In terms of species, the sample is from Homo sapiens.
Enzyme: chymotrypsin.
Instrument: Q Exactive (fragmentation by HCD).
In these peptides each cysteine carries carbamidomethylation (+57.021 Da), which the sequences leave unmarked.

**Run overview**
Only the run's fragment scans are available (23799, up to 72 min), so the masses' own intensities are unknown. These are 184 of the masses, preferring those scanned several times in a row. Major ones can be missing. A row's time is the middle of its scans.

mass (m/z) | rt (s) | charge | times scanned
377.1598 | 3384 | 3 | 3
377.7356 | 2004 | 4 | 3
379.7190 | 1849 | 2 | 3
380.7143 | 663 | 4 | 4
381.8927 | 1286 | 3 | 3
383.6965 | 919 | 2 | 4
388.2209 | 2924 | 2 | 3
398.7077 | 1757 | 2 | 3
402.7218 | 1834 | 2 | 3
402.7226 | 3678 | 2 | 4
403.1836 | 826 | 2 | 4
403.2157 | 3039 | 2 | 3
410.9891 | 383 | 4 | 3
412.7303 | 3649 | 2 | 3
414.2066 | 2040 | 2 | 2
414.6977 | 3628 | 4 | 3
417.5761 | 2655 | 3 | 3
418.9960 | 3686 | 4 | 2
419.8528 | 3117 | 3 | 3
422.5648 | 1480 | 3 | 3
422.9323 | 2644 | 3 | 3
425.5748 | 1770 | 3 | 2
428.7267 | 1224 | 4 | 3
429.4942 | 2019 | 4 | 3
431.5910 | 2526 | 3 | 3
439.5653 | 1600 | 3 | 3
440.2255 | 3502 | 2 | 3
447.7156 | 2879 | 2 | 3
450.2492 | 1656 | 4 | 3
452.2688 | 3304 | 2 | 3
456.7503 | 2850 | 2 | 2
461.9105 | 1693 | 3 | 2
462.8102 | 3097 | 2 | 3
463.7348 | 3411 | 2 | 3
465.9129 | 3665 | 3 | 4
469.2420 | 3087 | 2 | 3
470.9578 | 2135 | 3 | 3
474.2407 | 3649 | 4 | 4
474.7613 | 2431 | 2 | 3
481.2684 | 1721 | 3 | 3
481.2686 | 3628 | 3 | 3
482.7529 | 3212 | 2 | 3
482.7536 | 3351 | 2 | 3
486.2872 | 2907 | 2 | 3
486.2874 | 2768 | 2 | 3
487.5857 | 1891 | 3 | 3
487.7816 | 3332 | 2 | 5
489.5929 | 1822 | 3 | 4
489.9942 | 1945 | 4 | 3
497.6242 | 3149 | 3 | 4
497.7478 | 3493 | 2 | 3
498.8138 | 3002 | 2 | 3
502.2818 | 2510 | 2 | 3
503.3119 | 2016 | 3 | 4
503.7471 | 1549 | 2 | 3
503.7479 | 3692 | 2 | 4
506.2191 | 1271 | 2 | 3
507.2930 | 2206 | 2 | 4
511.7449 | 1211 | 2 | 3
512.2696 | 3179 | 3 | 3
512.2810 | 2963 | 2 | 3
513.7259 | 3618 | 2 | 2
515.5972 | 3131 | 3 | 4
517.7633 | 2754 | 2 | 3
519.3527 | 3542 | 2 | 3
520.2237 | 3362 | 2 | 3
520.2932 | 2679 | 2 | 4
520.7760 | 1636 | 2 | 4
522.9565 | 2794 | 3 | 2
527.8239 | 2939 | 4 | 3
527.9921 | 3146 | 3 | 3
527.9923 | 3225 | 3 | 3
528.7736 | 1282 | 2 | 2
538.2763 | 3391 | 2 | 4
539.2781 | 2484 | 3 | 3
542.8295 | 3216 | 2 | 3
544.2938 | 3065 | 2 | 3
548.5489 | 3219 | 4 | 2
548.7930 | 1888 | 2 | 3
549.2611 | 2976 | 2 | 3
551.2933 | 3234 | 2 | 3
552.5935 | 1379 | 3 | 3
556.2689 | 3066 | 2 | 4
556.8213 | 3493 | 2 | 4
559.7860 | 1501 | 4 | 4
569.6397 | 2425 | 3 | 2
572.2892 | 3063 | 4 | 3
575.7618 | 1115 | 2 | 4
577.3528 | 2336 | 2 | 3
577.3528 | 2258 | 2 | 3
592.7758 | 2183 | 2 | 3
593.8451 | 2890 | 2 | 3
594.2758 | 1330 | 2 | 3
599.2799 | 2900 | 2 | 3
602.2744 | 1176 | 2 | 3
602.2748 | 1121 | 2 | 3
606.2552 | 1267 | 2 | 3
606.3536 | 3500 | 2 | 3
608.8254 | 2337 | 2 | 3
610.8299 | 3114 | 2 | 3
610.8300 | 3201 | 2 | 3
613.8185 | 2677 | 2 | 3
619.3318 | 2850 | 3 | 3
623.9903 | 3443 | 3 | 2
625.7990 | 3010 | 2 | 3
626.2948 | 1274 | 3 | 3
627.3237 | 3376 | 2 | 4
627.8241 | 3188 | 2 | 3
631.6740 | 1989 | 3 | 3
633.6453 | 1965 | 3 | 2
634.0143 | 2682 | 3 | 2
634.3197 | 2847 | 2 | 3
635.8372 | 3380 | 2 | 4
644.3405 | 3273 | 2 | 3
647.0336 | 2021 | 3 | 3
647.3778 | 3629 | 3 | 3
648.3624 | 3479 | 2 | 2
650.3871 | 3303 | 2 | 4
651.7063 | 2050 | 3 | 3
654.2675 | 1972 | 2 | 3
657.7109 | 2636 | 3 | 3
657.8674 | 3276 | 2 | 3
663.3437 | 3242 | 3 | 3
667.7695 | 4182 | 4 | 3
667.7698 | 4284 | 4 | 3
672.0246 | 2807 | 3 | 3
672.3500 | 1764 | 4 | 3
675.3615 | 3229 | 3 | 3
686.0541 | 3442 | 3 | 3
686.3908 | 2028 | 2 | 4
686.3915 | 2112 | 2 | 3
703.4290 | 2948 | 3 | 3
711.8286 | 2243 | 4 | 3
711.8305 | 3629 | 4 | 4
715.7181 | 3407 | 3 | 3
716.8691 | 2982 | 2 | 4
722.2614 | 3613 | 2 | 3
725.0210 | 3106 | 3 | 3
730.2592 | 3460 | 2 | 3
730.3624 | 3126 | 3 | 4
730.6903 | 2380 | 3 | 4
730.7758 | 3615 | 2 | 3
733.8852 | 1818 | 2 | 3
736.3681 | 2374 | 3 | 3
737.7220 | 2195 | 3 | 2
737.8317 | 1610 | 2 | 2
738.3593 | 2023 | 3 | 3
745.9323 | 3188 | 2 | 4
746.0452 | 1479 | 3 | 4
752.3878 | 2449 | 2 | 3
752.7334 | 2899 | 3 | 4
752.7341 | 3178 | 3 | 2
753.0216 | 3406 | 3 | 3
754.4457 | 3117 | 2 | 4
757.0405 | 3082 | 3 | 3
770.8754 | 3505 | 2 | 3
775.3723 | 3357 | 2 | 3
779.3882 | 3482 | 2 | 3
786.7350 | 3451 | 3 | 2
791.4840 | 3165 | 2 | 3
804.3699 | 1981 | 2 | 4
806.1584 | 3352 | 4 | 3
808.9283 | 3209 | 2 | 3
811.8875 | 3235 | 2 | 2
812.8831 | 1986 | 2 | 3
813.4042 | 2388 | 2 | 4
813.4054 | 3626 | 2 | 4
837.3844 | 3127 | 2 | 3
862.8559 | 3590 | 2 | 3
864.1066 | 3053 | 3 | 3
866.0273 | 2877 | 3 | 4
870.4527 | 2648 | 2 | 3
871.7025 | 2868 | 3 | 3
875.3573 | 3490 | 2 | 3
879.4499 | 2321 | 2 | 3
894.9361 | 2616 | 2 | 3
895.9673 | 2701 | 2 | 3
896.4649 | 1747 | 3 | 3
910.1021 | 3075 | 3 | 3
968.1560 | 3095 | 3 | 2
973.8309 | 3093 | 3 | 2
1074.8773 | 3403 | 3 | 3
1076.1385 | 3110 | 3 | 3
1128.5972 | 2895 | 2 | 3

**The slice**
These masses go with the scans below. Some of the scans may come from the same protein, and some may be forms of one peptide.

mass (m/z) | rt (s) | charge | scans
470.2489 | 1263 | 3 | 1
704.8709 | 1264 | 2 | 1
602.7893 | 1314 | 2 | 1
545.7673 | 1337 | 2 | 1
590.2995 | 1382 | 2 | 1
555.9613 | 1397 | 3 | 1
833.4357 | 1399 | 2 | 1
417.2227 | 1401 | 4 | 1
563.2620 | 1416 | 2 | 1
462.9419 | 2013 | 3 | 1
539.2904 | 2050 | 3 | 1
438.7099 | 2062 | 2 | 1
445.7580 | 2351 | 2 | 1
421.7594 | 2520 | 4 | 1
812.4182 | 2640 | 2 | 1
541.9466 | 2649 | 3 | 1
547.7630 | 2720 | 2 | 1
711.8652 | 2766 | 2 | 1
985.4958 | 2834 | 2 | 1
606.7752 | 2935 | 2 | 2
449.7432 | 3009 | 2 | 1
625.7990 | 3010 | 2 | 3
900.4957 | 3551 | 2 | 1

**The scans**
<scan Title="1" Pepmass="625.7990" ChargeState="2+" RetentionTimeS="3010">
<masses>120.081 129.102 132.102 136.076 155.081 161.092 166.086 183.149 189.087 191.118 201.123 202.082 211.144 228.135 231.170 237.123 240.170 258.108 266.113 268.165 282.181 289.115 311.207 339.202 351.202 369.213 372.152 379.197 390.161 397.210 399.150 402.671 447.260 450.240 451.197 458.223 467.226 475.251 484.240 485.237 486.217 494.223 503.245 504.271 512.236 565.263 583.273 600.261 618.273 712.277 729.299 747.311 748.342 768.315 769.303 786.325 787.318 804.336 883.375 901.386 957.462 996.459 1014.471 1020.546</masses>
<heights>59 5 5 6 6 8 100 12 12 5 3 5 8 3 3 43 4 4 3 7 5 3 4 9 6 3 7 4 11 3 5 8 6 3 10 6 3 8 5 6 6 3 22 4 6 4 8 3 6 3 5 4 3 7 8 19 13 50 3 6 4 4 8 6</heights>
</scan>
Ion assignments: y1 +F = 166.086, y2 +A = 237.123, y4 +PL = 447.260, b2 +TS = 189.087, b4 +SN = 390.161, b5 +I = 503.245, b6 +D = 618.273, b7 +E = 747.311, b8 +G = 804.336, b9 +P = 901.386, b10 +L = 1014.471, y9-H2O = 957.462, b3-H2O = 258.108, b4-H2O = 372.152, b5-H2O = 485.237, b5-NH3 = 486.217, b6-H2O = 600.261, b7-H2O = 729.299, b8-H2O = 786.325, b9-H2O = 883.375, b10-H2O = 996.459, a2 = 161.092, a5 = 475.251, int. GP = 155.081, int. PL-CO = 183.149, int. SN = 202.082, int. PL = 211.144, int. NI = 228.135, int. GPL = 268.165, int. PLA = 282.181, int. SSN = 289.115, int. GPLA = 339.202, int. EGPL = 397.210, int. DEGP = 399.150, immonium F = 120.081
Candidate sequences:
#1 TSSNIDEGPLAF (prob. 0.99)

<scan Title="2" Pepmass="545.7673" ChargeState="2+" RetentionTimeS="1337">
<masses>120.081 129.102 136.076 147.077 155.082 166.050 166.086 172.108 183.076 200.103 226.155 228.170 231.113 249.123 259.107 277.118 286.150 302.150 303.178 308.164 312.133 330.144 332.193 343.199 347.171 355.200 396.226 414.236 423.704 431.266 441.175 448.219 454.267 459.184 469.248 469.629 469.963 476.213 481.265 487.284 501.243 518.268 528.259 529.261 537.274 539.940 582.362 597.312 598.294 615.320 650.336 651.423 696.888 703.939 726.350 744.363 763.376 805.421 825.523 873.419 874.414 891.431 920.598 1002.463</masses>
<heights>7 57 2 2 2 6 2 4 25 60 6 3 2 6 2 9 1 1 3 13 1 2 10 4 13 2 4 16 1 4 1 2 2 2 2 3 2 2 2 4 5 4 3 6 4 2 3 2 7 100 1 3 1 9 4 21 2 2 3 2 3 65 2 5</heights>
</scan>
Ion assignments: y1 +Q = 147.077, y2 +R = 303.178, y4 +SQ = 518.268, y5 +P = 615.320, y5++ = 308.164, y6 +E = 744.363, y7 +F = 891.431, b2 +AQ = 200.103, b3 +F = 347.171, b4 +E = 476.213, y2-NH3 = 286.150, y4-NH3 = 501.243, y5-H2O = 597.312, y5-NH3 = 598.294, y6-H2O = 726.350, y7-H2O = 873.419, y8-NH3 = 1002.463, b2-NH3 = 183.076, b3-NH3 = 330.144, b4-NH3 = 459.184, a2 = 172.108, a4 = 448.219, int. FE-CO = 249.123, int. FE-H2O = 259.107, int. FE = 277.118, int. PSQR = 469.248, immonium F = 120.081
Candidate sequences:
#1 AQFEPSQRQ (prob. 0.99)

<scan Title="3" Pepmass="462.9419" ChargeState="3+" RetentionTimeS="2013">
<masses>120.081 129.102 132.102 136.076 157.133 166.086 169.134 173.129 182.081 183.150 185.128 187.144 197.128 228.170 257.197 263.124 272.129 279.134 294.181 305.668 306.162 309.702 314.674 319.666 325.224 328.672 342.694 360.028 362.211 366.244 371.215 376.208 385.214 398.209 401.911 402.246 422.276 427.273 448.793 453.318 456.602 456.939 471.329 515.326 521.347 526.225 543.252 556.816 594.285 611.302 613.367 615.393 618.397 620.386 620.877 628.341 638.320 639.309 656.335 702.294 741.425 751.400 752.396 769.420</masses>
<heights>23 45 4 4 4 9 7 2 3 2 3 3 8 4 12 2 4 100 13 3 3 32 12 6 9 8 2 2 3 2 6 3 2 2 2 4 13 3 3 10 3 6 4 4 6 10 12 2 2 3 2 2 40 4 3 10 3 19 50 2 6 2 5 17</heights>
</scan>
Ion assignments: y1 +F = 166.086, y2 +K = 294.181, y3 +K = 422.276, y4 +V = 521.347, y5 +P = 618.397, y5++ = 309.702, y6++ +L = 366.244, b4 = 543.252, b4++ = 272.129, b5 +L = 656.335, b5++ = 328.672, b6 +L = 769.420, b6++ = 385.214, y10-H2O++ = 620.877, b4-NH3 = 526.225, b4-H2O++ = 263.124, b5-H2O = 638.320, b5-NH3 = 639.309, b5-H2O++ = 319.666, b6-NH3 = 752.396, b6-H2O++ = 376.208, a5 = 628.341, a6 = 741.425, precursor-H2O+++ = 456.939, int. PV-CO = 169.134, int. PV = 197.128, int. VK = 228.170, int. KK = 257.197, int. PVK = 325.224, int. PVKK = 453.318, immonium F = 120.081
Candidate sequences:
#1 QERELLPVKKF (prob. 0.99)

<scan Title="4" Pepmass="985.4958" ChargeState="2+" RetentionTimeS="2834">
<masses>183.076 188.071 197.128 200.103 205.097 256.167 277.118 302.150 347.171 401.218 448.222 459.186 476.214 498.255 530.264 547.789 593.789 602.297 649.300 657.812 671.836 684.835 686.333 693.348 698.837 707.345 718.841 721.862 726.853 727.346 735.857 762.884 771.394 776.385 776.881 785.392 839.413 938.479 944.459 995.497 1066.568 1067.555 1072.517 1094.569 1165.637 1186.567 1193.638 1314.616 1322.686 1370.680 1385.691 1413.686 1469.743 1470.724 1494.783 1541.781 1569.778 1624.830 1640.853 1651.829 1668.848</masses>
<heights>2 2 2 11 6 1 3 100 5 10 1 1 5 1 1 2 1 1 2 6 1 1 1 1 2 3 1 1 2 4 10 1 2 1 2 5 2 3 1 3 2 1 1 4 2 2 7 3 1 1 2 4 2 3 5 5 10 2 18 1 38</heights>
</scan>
Compared with scan 2, the neutral mass is about 879.46 Da heavier. Recurring here: scan 2's b2, b3 and b4. Shifted by that mass: scan 2's y5 to 1494.783 (y13 here).
Ion assignments: y1 +W = 205.097, y2 +P = 302.150, y3 +V = 401.218, y13 = 1494.783, b2 +AQ = 200.103, b3 +F = 347.171, b4 +E = 476.214, b8 = 944.459, b9 +Q = 1072.517, b10 +N = 1186.567, b10++ = 593.789, b11 +Q = 1314.616, b11++ = 657.812, b12 +V = 1413.686, b12++ = 707.345, b13++ +G = 735.857, b14 +V = 1569.778, b14++ = 785.392, b15 +V = 1668.848, b2-NH3 = 183.076, b4-NH3 = 459.186, b11-NH3++ = 649.300, b12-NH3++ = 698.837, b13-H2O++ = 726.853, b13-NH3++ = 727.346, b14-H2O++ = 776.385, b14-NH3++ = 776.881, b15-NH3 = 1651.829, a4 = 448.222, a12 = 1385.691, a14 = 1541.781, a15 = 1640.853, int. VP = 197.128, int. VGV = 256.167, int. FE = 277.118
Candidate sequences:
#1 AQFEPSQRQNQVGVVPW (prob. 0.99)

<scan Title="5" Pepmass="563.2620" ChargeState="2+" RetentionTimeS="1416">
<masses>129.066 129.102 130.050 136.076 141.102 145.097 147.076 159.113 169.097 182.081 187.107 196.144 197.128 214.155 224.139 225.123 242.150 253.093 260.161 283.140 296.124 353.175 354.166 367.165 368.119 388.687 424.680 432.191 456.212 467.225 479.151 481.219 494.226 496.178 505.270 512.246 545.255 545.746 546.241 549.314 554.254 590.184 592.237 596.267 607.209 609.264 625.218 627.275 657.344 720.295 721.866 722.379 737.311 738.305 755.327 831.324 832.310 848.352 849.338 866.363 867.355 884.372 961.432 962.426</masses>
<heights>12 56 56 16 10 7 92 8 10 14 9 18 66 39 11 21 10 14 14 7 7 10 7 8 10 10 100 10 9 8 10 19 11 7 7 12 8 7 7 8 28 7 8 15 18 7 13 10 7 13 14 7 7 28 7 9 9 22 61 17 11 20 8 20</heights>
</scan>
Ion assignments: y1 +Q = 147.076, y2 +L = 260.161, y4 +HD = 512.246, y5 +D = 627.275, y6 +Q = 755.327, y7 +E = 884.372, b2 +QL = 242.150, b7 = 866.363, y1-H2O = 129.066, y1-NH3 = 130.050, y5-H2O = 609.264, y6-NH3 = 738.305, y7-NH3 = 867.355, b2-H2O = 224.139, b2-NH3 = 225.123, b3-NH3 = 354.166, b5-H2O = 596.267, b6-H2O++ = 367.165, b7-H2O = 848.352, b7-NH3 = 849.338, b7-H2O++ = 424.680, b8-H2O = 961.432, b8-NH3 = 962.426, b8-H2O++ = 481.219, a2 = 214.155, precursor-H2O++ = 554.254, int. DH = 253.093, int. DHD = 368.119, int. QDHD = 496.178
Candidate sequences:
#1 QLEQDHDLQ (prob. 0.99)

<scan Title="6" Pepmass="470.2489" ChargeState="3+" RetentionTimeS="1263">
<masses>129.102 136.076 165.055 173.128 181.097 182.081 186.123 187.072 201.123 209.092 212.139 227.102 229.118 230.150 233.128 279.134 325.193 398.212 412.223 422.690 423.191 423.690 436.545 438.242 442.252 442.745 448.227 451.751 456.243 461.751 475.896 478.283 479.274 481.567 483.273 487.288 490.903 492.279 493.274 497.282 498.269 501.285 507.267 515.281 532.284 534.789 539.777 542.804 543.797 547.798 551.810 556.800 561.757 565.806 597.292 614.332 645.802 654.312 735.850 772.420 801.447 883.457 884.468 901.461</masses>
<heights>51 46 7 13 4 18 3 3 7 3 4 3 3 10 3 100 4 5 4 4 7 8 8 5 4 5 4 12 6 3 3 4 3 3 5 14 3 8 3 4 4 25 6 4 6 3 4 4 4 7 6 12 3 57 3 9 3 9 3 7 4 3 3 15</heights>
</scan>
Ion assignments: y1 +Y = 182.081, y2 +P = 279.134, b2 +TK = 230.150, b7 = 801.447, b8++ +T = 451.751, b9++ +V = 501.285, b10++ +E = 565.806, b11++ +P = 614.332, b2-H2O = 212.139, b8-H2O++ = 442.745, b9-H2O++ = 492.279, b10-H2O++ = 556.800, int. TV-CO = 173.128, int. EG = 187.072, int. TV = 201.123, int. EP-H2O = 209.092, int. EP = 227.102, int. VE = 229.118, immonium Y = 136.076
Candidate sequences:
#1 TKKKEGETVEPY (prob. 0.98)

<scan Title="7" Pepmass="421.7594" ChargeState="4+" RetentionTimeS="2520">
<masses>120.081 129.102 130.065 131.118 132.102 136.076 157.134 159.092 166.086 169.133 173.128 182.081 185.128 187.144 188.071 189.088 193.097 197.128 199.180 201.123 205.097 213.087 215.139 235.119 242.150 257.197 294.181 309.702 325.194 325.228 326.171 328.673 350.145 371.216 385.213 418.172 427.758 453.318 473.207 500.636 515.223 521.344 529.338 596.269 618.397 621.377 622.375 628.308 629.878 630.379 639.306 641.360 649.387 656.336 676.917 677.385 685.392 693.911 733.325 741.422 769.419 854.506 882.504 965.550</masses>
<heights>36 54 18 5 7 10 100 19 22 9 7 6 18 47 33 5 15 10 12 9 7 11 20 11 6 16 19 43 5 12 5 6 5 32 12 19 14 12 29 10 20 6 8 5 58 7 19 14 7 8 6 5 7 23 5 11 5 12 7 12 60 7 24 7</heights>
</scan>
Relative to scan 3, the neutral mass is about 297.20 Da heavier. The peaks in common include that scan's y1, y2, y4, y5 and y5++.
Ion assignments: y1 +F = 166.086, y2 +K = 294.181, y4 +VK = 521.344, y5 +P = 618.397, y5++ = 309.702, y10++ = 629.878, y11++ +Q = 693.911, y12+++ +L = 500.636, b2 +AI = 185.128, y11-NH3++ = 685.392, a2 = 157.134, int. PVKK = 453.318, immonium F = 120.081, y10++ 13C = 630.379
Candidate sequences:
#1 AILQERELLPVKKF (prob. 0.99)

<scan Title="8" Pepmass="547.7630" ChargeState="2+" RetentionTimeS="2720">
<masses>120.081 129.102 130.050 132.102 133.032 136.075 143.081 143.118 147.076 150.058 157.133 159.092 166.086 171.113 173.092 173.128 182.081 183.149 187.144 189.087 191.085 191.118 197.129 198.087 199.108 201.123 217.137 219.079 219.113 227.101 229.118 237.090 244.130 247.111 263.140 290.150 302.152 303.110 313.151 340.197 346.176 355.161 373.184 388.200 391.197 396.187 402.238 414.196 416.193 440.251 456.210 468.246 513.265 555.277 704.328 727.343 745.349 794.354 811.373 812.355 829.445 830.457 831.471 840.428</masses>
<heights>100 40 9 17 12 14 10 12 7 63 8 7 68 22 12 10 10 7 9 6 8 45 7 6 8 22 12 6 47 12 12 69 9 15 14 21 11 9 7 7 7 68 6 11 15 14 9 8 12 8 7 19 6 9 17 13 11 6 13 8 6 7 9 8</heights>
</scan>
Ion assignments: y1 +M = 150.058, y2 +S = 237.090, y6 = 704.328, b2 +AF = 219.113, b3 +A = 290.150, b4 +T = 391.197, b7 +PEQ = 745.349, y2-H2O = 219.079, b4-H2O = 373.184, b7-H2O = 727.343, b8-H2O = 840.428, a2 = 191.118, int. PEQ = 355.161, int. TPEQ = 456.210, int. PEQI = 468.246, int. PEQIS = 555.277, immonium F = 120.081
Candidate sequences:
#1 AFATPEQISM (prob. 0.99)

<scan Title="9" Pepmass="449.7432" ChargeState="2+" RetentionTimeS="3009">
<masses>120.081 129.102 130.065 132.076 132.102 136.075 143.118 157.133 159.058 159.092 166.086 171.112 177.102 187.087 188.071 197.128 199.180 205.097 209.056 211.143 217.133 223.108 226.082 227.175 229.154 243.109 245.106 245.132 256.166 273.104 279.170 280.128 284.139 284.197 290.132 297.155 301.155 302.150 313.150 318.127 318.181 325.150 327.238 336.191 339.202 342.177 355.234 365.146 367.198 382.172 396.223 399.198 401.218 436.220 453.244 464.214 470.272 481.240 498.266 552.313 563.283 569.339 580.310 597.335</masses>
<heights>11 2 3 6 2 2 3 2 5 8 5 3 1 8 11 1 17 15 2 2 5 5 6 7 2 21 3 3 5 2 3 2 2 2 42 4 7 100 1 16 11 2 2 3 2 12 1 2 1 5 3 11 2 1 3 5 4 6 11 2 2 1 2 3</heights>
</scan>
Against scan 4, the neutral mass is about 1071.51 Da lighter. Shared peaks include scan 4's y1, y2 and y3. Moved by the same mass: scan 4's b11 to 243.109 (b2 here), b12 to 342.177 (b3 here), b14 to 498.266 (b5 here), b15 to 597.335 (b6 here).
Ion assignments: y1 +W = 205.097, y2 +P = 302.150, y3 +V = 401.218, b2 +NQ = 243.109, b3 +V = 342.177, b4 +G = 399.198, b5 +V = 498.266, b6 +V = 597.335, y1-H2O = 187.087, y2-H2O = 284.139, b2-NH3 = 226.082, b3-NH3 = 325.150, b4-NH3 = 382.172, b5-NH3 = 481.240, b6-NH3 = 580.310, a5 = 470.272, a6 = 569.339, int. VP = 197.128, int. VGV = 256.166, int. VGVV = 355.234, immonium W = 159.092
Candidate sequences:
#1 NQVGVVPW (prob. 0.99)

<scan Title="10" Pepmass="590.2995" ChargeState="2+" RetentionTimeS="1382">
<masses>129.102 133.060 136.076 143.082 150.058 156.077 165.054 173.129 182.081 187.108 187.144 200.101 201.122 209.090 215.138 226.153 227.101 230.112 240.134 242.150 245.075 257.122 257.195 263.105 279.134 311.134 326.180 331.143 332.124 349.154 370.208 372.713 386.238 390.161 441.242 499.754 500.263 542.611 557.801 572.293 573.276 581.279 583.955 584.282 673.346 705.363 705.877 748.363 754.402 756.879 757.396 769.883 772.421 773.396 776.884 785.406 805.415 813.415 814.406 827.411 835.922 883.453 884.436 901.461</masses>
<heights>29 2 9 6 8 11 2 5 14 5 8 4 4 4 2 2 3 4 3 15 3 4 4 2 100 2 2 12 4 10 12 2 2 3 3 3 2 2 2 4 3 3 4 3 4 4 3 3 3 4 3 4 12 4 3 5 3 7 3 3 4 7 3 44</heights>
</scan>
Relative to scan 6, the neutral mass is about 229.14 Da lighter. The peaks in common include that scan's y1 and y2. Shifted by that mass, divided by the ion's charge: that scan's b7 to 572.293 (b5 here), b11++ to 499.754 (b9++ here).
Ion assignments: y1 +Y = 182.081, y2 +P = 279.134, b2 +KK = 257.195, b3 +E = 386.238, b5 +GE = 572.293, b6 +T = 673.346, b7 +V = 772.421, b8 +E = 901.461, b9++ +P = 499.754, y3-H2O = 390.161, b7-H2O = 754.402, b8-H2O = 883.453, b8-NH3 = 884.436, precursor-H2O++ = 581.279, int. TV-CO = 173.129, int. TV = 201.122, int. EP-H2O = 209.090, int. EP = 227.101, immonium Y = 136.076
Candidate sequences:
#1 KKEGETVEPY (prob. 0.99)

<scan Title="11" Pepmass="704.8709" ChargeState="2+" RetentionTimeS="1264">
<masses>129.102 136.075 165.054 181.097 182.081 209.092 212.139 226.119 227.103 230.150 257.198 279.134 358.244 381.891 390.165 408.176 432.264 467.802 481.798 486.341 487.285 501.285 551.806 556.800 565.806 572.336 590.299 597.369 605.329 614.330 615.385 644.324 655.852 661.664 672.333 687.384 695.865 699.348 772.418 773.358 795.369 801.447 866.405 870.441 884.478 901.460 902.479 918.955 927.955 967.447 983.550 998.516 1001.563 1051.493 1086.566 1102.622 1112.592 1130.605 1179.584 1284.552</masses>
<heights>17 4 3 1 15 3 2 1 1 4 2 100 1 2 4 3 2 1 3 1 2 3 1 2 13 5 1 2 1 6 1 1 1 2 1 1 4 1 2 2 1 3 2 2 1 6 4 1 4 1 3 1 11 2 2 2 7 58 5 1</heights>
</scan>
The same neutral mass as scan 6, at another charge and at about the same time. Recurring here: scan 6's b2, b7, b9++, b10++, b11++, y1 and y2.
Ion assignments: y1 +Y = 182.081, y2 +P = 279.134, y3 +E = 408.176, y9 = 1051.493, y10 +K = 1179.584, y10++ = 590.299, b2 +TK = 230.150, b3 +K = 358.244, b4 +K = 486.341, b5 +E = 615.385, b7 +GE = 801.447, b9 +TV = 1001.563, b9++ = 501.285, b10 +E = 1130.605, b10++ = 565.806, b11++ +P = 614.330, y3-H2O = 390.165, b2-H2O = 212.139, b5-H2O = 597.369, b8-H2O = 884.478, b9-H2O = 983.550, b10-H2O = 1112.592, b10-H2O++ = 556.800, b11-H2O++ = 605.329, precursor-H2O++ = 695.865, int. EP-H2O = 209.092, int. EP = 227.103, int. KK = 257.198, immonium Y = 136.075
Candidate sequences:
#1 TKKKEGETVEPY (prob. 0.99)

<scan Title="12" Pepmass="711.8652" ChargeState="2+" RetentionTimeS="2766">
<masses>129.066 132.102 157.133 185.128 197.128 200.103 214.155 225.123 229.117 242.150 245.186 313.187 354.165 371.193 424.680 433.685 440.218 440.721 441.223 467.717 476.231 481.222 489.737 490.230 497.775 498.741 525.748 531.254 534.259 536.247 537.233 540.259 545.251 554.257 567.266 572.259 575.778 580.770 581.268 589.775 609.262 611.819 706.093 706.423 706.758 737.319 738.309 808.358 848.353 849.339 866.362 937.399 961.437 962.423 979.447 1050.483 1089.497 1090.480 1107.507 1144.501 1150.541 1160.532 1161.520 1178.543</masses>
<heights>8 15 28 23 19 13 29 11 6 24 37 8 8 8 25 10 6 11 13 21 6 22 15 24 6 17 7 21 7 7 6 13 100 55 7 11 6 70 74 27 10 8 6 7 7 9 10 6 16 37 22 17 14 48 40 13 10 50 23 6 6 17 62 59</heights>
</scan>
Ion assignments: y1 +L = 132.102, y2 +I = 245.186, b2 +QL = 242.150, b3 +E = 371.193, b7 = 866.362, b7++ = 433.685, b8 +L = 979.447, b8++ = 490.230, b9 +Q = 1107.507, b9++ = 554.257, b10 +A = 1178.543, b10++ = 589.775, b2-NH3 = 225.123, b3-NH3 = 354.165, b7-H2O = 848.353, b7-NH3 = 849.339, b7-H2O++ = 424.680, b8-H2O = 961.437, b8-NH3 = 962.423, b8-H2O++ = 481.222, b9-H2O = 1089.497, b9-NH3 = 1090.480, b9-H2O++ = 545.251, b10-H2O = 1160.532, b10-NH3 = 1161.520, b10-H2O++ = 580.770, b10-NH3++ = 581.268, a2 = 214.155, a10 = 1150.541, int. AI-CO = 157.133, int. AI = 185.128, int. QA = 200.103, int. DL = 229.117, int. LQA = 313.187
Candidate sequences:
#1 QLEQDHDLQAIL (prob. 0.99)

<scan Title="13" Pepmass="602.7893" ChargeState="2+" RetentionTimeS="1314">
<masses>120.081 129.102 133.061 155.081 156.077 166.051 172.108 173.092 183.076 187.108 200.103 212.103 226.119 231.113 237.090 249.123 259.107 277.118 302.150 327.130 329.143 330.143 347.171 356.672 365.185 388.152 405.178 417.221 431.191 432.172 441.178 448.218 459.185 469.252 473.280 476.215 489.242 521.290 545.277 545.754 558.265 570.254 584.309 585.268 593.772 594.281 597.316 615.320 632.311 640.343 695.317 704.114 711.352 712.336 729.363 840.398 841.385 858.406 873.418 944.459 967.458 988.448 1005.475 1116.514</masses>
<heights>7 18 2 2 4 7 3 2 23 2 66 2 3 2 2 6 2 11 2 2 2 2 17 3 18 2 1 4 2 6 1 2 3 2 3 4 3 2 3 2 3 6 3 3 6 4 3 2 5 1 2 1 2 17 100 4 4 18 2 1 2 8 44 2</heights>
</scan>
Relative to scan 2, this peptide measures about 114.04 Da heavier. Recurring here: that scan's b2, b3 and b4. Shifted by that mass, divided by the ion's charge: scan 2's y2 to 417.221 (y3 here), y4 to 632.311 (y5 here), y5 to 729.363 (y6 here), y5++ to 365.185 (y6++ here), y6 to 858.406 (y7 here).
Ion assignments: y1 +N = 133.061, y3 +RQ = 417.221, y4 +Q = 545.277, y5 +S = 632.311, y6 +P = 729.363, y6++ = 365.185, y7 +E = 858.406, y8 +F = 1005.475, b2 +AQ = 200.103, b3 +F = 347.171, b4 +E = 476.215, b8 = 944.459, y6-H2O = 711.352, y6-NH3 = 712.336, y6-NH3++ = 356.672, y7-H2O = 840.398, y7-NH3 = 841.385, y8-NH3 = 988.448, y9-NH3 = 1116.514, y9-H2O++ = 558.265, b2-NH3 = 183.076, b3-NH3 = 330.143, b4-NH3 = 459.185, a2 = 172.108, a4 = 448.218, precursor-NH3++ = 594.281, int. FE-CO = 249.123, int. FE-H2O = 259.107, int. FE = 277.118, int. QFE = 405.178, int. PSQR = 469.252, immonium F = 120.081
Candidate sequences:
#1 AQFEPSQRQN (prob. 0.99)

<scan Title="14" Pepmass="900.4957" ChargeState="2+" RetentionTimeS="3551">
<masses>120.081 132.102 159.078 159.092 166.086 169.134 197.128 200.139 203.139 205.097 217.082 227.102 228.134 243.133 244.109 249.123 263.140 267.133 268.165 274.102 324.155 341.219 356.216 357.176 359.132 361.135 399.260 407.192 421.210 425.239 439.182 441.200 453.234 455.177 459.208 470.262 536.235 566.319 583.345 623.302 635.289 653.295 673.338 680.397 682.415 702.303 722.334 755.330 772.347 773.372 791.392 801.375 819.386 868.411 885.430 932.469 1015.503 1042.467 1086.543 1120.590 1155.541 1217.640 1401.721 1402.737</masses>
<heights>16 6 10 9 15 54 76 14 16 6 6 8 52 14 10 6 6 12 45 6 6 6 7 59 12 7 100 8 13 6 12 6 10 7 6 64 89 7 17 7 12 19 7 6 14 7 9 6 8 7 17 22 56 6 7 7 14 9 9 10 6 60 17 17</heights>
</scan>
Ion assignments: y1 +L = 132.102, y2 +A = 203.139, y4 +PV = 399.260, y7 +PSV = 682.415, y11 = 1120.590, y12 +P = 1217.640, b2 +NL = 228.134, b3 +E = 357.176, b4 +I = 470.262, b5 +L = 583.345, b6 +P = 680.397, b13 = 1401.721, b4-NH3 = 453.234, b5-NH3 = 566.319, a2 = 200.139, int. PVA = 268.165, int. PPE = 324.155, int. LEI = 356.216, int. PPPE = 421.210, int. PPED = 439.182, int. PPPED = 536.235
Candidate sequences:
#1 NLEILPPPEDPSVPVAL (prob. 0.99)

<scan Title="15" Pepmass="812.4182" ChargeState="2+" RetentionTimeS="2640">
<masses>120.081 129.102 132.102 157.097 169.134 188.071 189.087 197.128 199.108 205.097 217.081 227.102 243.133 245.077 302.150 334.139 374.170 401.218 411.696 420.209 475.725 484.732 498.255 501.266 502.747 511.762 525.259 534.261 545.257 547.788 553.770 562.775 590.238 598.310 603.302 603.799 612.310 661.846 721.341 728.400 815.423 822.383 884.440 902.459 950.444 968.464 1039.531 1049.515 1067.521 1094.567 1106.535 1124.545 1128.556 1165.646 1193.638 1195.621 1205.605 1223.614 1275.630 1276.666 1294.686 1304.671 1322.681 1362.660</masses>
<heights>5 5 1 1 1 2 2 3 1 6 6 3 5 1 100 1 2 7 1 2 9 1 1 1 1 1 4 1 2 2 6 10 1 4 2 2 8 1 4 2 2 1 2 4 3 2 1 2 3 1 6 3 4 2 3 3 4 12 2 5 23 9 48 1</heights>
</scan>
Against scan 4, this peptide measures about 346.16 Da lighter. Recurring here: scan 4's y1, y2 and y3. Shifted by that mass, divided by the ion's charge: that scan's b11++ to 484.732 (b8++ here), b12 to 1067.521 (b9 here), b12++ to 534.261 (b9++ here), b13++ to 562.775 (b10++ here), b14 to 1223.614 (b11 here).
Ion assignments: y1 +W = 205.097, y2 +P = 302.150, y3 +V = 401.218, b2 +EP = 227.102, b8++ = 484.732, b9 +V = 1067.521, b9++ = 534.261, b10 +G = 1124.545, b10++ = 562.775, b11 +V = 1223.614, b11++ = 612.310, b12 +V = 1322.681, b12++ = 661.846, b7-H2O = 822.383, b7-H2O++ = 411.696, b8-H2O = 950.444, b8-H2O++ = 475.725, b9-H2O = 1049.515, b9-H2O++ = 525.259, b10-H2O = 1106.535, b10-H2O++ = 553.770, b11-H2O = 1205.605, b11-H2O++ = 603.302, b11-NH3++ = 603.799, b12-H2O = 1304.671, a2 = 199.108, a9 = 1039.531, a11 = 1195.621, a12 = 1294.686, int. VG-CO = 129.102, int. VG = 157.097, int. VP-CO = 169.134, int. VP = 197.128
Candidate sequences:
#1 EPSQRQNQVGVVPW (prob. 0.99)

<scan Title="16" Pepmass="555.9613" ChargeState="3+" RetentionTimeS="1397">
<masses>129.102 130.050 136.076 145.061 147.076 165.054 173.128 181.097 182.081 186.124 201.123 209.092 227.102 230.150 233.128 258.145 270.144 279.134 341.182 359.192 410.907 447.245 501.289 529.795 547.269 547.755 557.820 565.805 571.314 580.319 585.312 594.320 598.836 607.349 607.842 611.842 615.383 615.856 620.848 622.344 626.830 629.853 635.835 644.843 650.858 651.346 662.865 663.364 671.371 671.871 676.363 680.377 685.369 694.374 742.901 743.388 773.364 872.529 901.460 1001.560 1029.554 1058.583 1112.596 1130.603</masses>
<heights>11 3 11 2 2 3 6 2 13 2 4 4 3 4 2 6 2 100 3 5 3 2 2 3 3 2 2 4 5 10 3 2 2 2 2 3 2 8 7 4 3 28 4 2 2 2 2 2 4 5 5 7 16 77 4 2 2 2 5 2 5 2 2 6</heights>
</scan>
Against scan 11, the neutral mass is about 257.13 Da heavier. Recurring here: scan 11's y1 and y2. Shifted by that mass, divided by the ion's charge: scan 11's b3 to 615.383 (b6 here), b7 to 1058.583 (b10 here), b9++ to 629.853 (b12++ here), b10++ to 694.374 (b13++ here), b11++ to 742.901 (b14++ here).
Ion assignments: y1 +Y = 182.081, y2 +P = 279.134, b2 +SG = 145.061, b3 +L = 258.145, b4 +T = 359.192, b6 +KK = 615.383, b10 = 1058.583, b10++ = 529.795, b11++ +T = 580.319, b12++ +V = 629.853, b13++ +E = 694.374, b14++ +P = 742.901, b4-H2O = 341.182, b11-H2O++ = 571.314, b12-H2O++ = 620.848, b13-H2O++ = 685.369, a3 = 230.150, int. TV-CO = 173.128, int. TV = 201.123, int. EP-H2O = 209.092, int. EP = 227.102, immonium Y = 136.076
Candidate sequences:
#1 SGLTKKKEGETVEPY (prob. 0.98)

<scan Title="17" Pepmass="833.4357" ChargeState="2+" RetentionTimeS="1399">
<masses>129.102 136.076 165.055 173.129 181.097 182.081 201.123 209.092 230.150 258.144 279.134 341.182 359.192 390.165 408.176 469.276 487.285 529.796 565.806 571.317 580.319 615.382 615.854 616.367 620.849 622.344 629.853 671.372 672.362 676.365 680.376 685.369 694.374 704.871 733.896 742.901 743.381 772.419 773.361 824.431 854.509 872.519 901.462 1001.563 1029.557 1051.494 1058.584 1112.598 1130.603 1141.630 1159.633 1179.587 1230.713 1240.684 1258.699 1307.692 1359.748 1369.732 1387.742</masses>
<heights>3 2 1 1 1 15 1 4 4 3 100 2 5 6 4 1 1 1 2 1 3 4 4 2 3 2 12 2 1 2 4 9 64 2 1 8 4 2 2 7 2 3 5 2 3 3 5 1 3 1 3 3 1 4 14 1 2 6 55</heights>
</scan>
The same neutral mass as scan 16, at another charge and at about the same time. The peaks in common include that scan's b10, b10++, b11++, b12++, b13++, b14++, y1 and y2.
Ion assignments: y1 +Y = 182.081, y2 +P = 279.134, y3 +E = 408.176, y9 = 1051.494, y10 +K = 1179.587, y11 +K = 1307.692, y12++ +T = 704.871, b3 +SGL = 258.144, b4 +T = 359.192, b5 +K = 487.285, b6 +K = 615.382, b8 +KE = 872.519, b10 +GE = 1058.584, b10++ = 529.796, b11 +T = 1159.633, b11++ = 580.319, b12 +V = 1258.699, b12++ = 629.853, b13 +E = 1387.742, b13++ = 694.374, b14++ +P = 742.901, y3-H2O = 390.165, b4-H2O = 341.182, b5-H2O = 469.276, b8-H2O = 854.509, b11-H2O = 1141.630, b11-H2O++ = 571.317, b12-H2O = 1240.684, b12-H2O++ = 620.849, b13-H2O = 1369.732, b13-H2O++ = 685.369, b14-H2O++ = 733.896, a3 = 230.150, a13 = 1359.748, precursor-H2O++ = 824.431, int. TV-CO = 173.129, int. TV = 201.123, immonium Y = 136.076
Candidate sequences:
#1 SGLTKKKEGETVEPY (prob. 0.99)

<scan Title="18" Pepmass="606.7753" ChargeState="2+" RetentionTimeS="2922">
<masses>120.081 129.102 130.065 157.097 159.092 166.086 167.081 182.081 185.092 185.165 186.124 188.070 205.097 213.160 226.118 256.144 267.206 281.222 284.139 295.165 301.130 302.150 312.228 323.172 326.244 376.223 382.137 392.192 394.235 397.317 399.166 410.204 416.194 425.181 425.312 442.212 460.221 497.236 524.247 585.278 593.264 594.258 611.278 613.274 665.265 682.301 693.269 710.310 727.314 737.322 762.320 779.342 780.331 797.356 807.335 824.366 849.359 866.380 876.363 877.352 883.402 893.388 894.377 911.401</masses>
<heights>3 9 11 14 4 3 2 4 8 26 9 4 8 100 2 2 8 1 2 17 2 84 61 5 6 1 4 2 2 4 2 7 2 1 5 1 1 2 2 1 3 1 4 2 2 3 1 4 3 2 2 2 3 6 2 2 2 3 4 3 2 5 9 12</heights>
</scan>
Ion assignments: y1 +W = 205.097, y2 +P = 302.150, y3 +N = 416.194, b2 +SP = 185.092, b4 +PQ = 410.204, b5 +S = 497.236, b6 +N = 611.278, b7 +W = 797.356, b8 +N = 911.401, y2-H2O = 284.139, y3-NH3 = 399.166, b2-H2O = 167.081, b4-H2O = 392.192, b6-H2O = 593.264, b7-H2O = 779.342, b7-NH3 = 780.331, b8-H2O = 893.388, b8-NH3 = 894.377, a2 = 157.097, a8 = 883.402, int. PPQ = 323.172, int. PPQSN = 524.247, int. PQSNW = 613.274, int. PQSNWN = 727.314, immonium W = 159.092
Candidate sequences:
#1 SPPQSNWNPW (prob. 0.99)

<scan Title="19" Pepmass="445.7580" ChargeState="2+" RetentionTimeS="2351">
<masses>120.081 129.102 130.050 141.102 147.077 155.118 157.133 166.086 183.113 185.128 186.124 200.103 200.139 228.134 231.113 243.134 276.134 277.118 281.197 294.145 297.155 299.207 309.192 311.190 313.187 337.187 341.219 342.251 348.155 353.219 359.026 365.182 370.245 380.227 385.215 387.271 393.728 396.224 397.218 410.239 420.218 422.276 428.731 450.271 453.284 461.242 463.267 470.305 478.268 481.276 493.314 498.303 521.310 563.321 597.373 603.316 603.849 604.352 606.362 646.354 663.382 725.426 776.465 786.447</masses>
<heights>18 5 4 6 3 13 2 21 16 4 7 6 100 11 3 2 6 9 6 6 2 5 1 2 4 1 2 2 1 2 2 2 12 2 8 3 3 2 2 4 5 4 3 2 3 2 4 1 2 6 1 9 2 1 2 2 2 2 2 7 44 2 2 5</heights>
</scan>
Ion assignments: y1 +F = 166.086, y2 +Q = 294.145, y3 +A = 365.182, y4 +L = 478.268, y5 +K = 606.362, y6 +G = 663.382, y7 +I = 776.465, b2 +NI = 228.134, b6 = 597.373, b7 +Q = 725.426, y2-H2O = 276.134, y2-NH3 = 277.118, y3-NH3 = 348.155, y4-NH3 = 461.242, y6-NH3 = 646.354, y7-NH3++ = 380.227, b4-NH3 = 396.224, a2 = 200.139, int. LA-CO = 157.133, int. LA = 185.128, int. GK = 186.124, int. AQ = 200.103, int. IGK = 299.207, int. LAQ = 313.187, int. GKLA = 370.245, immonium F = 120.081
Candidate sequences:
#1 NIGKLAQF (prob. 0.99)

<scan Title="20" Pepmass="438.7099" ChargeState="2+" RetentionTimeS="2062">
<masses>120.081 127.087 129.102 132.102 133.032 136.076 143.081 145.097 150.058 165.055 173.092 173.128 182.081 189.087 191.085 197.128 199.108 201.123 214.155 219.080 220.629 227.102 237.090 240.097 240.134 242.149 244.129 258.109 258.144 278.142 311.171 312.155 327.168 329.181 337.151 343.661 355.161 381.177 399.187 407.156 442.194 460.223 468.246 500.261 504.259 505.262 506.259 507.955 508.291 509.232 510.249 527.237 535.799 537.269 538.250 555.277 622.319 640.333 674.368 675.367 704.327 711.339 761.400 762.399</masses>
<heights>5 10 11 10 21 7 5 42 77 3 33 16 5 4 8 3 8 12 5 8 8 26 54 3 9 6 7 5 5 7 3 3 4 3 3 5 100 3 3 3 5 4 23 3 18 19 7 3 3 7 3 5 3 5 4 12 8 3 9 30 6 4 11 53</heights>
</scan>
Against scan 8, the neutral mass is about 218.11 Da lighter. The peaks in common include that scan's y1, y2 and y6. Moved by the same mass: scan 8's b4 to 173.092 (b2 here).
Ion assignments: y1 +M = 150.058, y2 +S = 237.090, y6 = 704.327, b2 +AT = 173.092, b4 +PE = 399.187, b6 +QI = 640.333, y2-H2O = 219.080, y4-H2O = 460.223, b4-H2O = 381.177, b5-H2O = 509.232, b6-H2O = 622.319, a2 = 145.097, a3 = 242.149, int. QIS-H2O = 311.171, int. QIS = 329.181, int. PEQ-H2O = 337.151, int. PEQ = 355.161, int. PEQI = 468.246, int. PEQIS = 555.277
Candidate sequences:
#1 ATPEQISM (prob. 0.99)

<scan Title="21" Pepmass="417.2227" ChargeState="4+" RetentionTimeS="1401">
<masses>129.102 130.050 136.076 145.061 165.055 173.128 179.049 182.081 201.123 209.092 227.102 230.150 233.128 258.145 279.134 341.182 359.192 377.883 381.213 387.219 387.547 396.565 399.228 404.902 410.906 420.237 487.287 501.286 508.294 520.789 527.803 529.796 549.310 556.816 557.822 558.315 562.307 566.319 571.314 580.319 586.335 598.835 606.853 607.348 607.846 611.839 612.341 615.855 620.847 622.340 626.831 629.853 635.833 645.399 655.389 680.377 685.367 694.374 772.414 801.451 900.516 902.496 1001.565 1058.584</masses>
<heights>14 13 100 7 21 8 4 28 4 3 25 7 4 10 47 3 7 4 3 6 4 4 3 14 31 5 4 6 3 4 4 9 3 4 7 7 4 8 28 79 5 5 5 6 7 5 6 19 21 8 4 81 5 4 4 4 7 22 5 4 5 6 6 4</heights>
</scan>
The same neutral mass as scan 16, at another charge and at about the same time. The peaks in common include that scan's b4, b10, b10++, b11++, b12++, b13++, y1 and y2.
Ion assignments: y1 +Y = 182.081, y2 +P = 279.134, b2 +SG = 145.061, b3 +L = 258.145, b4 +T = 359.192, b5 +K = 487.287, b10 = 1058.584, b10++ = 529.796, b11++ +T = 580.319, b11+++ = 387.219, b12++ +V = 629.853, b12+++ = 420.237, b13++ +E = 694.374, b4-H2O = 341.182, b10-H2O++ = 520.789, b11-H2O++ = 571.314, b12-H2O++ = 620.847, b13-H2O++ = 685.367, a3 = 230.150, int. TV-CO = 173.128, int. TV = 201.123, int. EP-H2O = 209.092, int. EP = 227.102, immonium Y = 136.076
Candidate sequences:
#1 SGLTKKKEGETVEPY (prob. 0.98)

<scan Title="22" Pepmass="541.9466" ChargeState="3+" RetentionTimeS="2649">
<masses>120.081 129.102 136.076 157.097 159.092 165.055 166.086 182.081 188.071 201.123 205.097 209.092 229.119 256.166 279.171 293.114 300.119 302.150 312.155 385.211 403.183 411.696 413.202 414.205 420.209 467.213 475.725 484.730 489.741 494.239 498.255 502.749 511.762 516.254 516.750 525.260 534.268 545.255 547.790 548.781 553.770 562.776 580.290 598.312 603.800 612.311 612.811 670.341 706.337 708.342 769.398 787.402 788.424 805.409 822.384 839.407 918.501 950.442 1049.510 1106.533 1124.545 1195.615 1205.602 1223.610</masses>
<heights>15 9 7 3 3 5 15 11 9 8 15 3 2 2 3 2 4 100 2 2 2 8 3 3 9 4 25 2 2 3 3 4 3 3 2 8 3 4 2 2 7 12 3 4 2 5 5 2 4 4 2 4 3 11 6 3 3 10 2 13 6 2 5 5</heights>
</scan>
Same neutral mass as scan 15, at another charge and at about the same time. Recurring here: that scan's b8++, b9++, b10, b10++, b11, b11++, y1 and y2.
Ion assignments: y1 +W = 205.097, y2 +P = 302.150, b8++ = 484.730, b9++ +V = 534.268, b10 +G = 1124.545, b10++ = 562.776, b11 +V = 1223.610, b11++ = 612.311, b2-H2O = 209.092, b5-H2O = 580.290, b6-H2O = 708.342, b7-H2O = 822.384, b7-H2O++ = 411.696, b8-H2O = 950.442, b8-H2O++ = 475.725, b9-H2O = 1049.510, b9-H2O++ = 525.260, b10-H2O = 1106.533, b10-H2O++ = 553.770, b11-H2O = 1205.602, b11-NH3++ = 603.800, a11 = 1195.615, int. VG-CO = 129.102, int. VG = 157.097, int. VGV = 256.166, immonium W = 159.092, b11++ 13C = 612.811
Candidate sequences:
#1 EPSQRQNQVGVVPW (prob. 0.90)

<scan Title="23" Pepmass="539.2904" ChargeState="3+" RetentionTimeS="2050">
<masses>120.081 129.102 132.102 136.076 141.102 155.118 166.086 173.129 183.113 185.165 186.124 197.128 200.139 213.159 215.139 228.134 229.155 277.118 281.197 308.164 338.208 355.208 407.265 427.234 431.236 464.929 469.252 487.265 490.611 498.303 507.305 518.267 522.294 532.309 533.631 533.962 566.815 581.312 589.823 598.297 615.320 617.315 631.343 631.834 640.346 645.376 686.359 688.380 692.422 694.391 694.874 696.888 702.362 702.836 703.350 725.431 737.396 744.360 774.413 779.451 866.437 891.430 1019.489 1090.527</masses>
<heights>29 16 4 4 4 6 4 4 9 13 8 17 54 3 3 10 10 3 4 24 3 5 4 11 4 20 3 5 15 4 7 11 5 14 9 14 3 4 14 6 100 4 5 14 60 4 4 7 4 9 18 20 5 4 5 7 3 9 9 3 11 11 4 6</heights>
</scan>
Against scan 2, the neutral mass is about 525.33 Da heavier. The peaks in common include scan 2's y4, y5, y5++, y6 and y7. Shifted by that mass: scan 2's b2 to 725.431 (b7 here).
Ion assignments: y3 +QRQ = 431.236, y4 +S = 518.267, y5 +P = 615.320, y5++ = 308.164, y6 +E = 744.360, y7 +F = 891.430, y8 +Q = 1019.489, y9 +A = 1090.527, y12++ +GKL = 694.874, b2 +NI = 228.134, b7 = 725.431, y5-NH3 = 598.297, y12-NH3++ = 686.359, a2 = 200.139, int. GK = 186.124, int. FE = 277.118, int. PSQR = 469.252, immonium F = 120.081
Candidate sequences:
#1 NIGKLAQFEPSQRQ (prob. 0.99)

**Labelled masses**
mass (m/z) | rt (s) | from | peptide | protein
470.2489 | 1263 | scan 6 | TKKKEGETVEPY | DHX9
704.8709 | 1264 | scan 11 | TKKKEGETVEPY | DHX9
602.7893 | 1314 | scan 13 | AQFEPSQRQN | DHX9
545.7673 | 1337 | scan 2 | AQFEPSQRQ | DHX9
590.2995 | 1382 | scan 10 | KKEGETVEPY | DHX9
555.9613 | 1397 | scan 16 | SGLTKKKEGETVEPY | DHX9
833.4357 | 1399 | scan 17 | SGLTKKKEGETVEPY | DHX9
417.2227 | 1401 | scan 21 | SGLTKKKEGETVEPY | DHX9
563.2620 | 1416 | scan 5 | QLEQDHDLQ | DHX9
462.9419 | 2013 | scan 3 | QERELLPVKKF | DHX9
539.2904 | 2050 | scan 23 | NIGKLAQFEPSQRQ | DHX9
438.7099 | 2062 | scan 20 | ATPEQISM | DHX9
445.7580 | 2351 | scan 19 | NIGKLAQF | DHX9
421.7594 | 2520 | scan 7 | AILQERELLPVKKF | DHX9
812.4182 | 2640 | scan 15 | EPSQRQNQVGVVPW | DHX9
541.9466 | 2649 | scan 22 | EPSQRQNQVGVVPW | DHX9
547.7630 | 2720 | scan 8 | AFATPEQISM | DHX9
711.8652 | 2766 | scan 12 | QLEQDHDLQAIL | DHX9
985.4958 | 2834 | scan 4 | AQFEPSQRQNQVGVVPW | DHX9
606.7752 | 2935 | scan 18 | SPPQSNWNPW | DHX9
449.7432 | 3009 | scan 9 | NQVGVVPW | DHX9
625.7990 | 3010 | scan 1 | TSSNIDEGPLAF | DHX9
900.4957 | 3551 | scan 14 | NLEILPPPEDPSVPVAL | DHX9

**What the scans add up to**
- Scans 1, 2, 3, 4, 5, 6, 7, 8, 9, 10, 11, 12, 13, 14, 15, 16, 17, 18, 19, 20, 21, 22 and 23: 19 peptides of ATP-dependent RNA helicase A (DHX9, Q08211). These scans cover residues 260-274, 294-362 and 371-393 of its 1270 residues.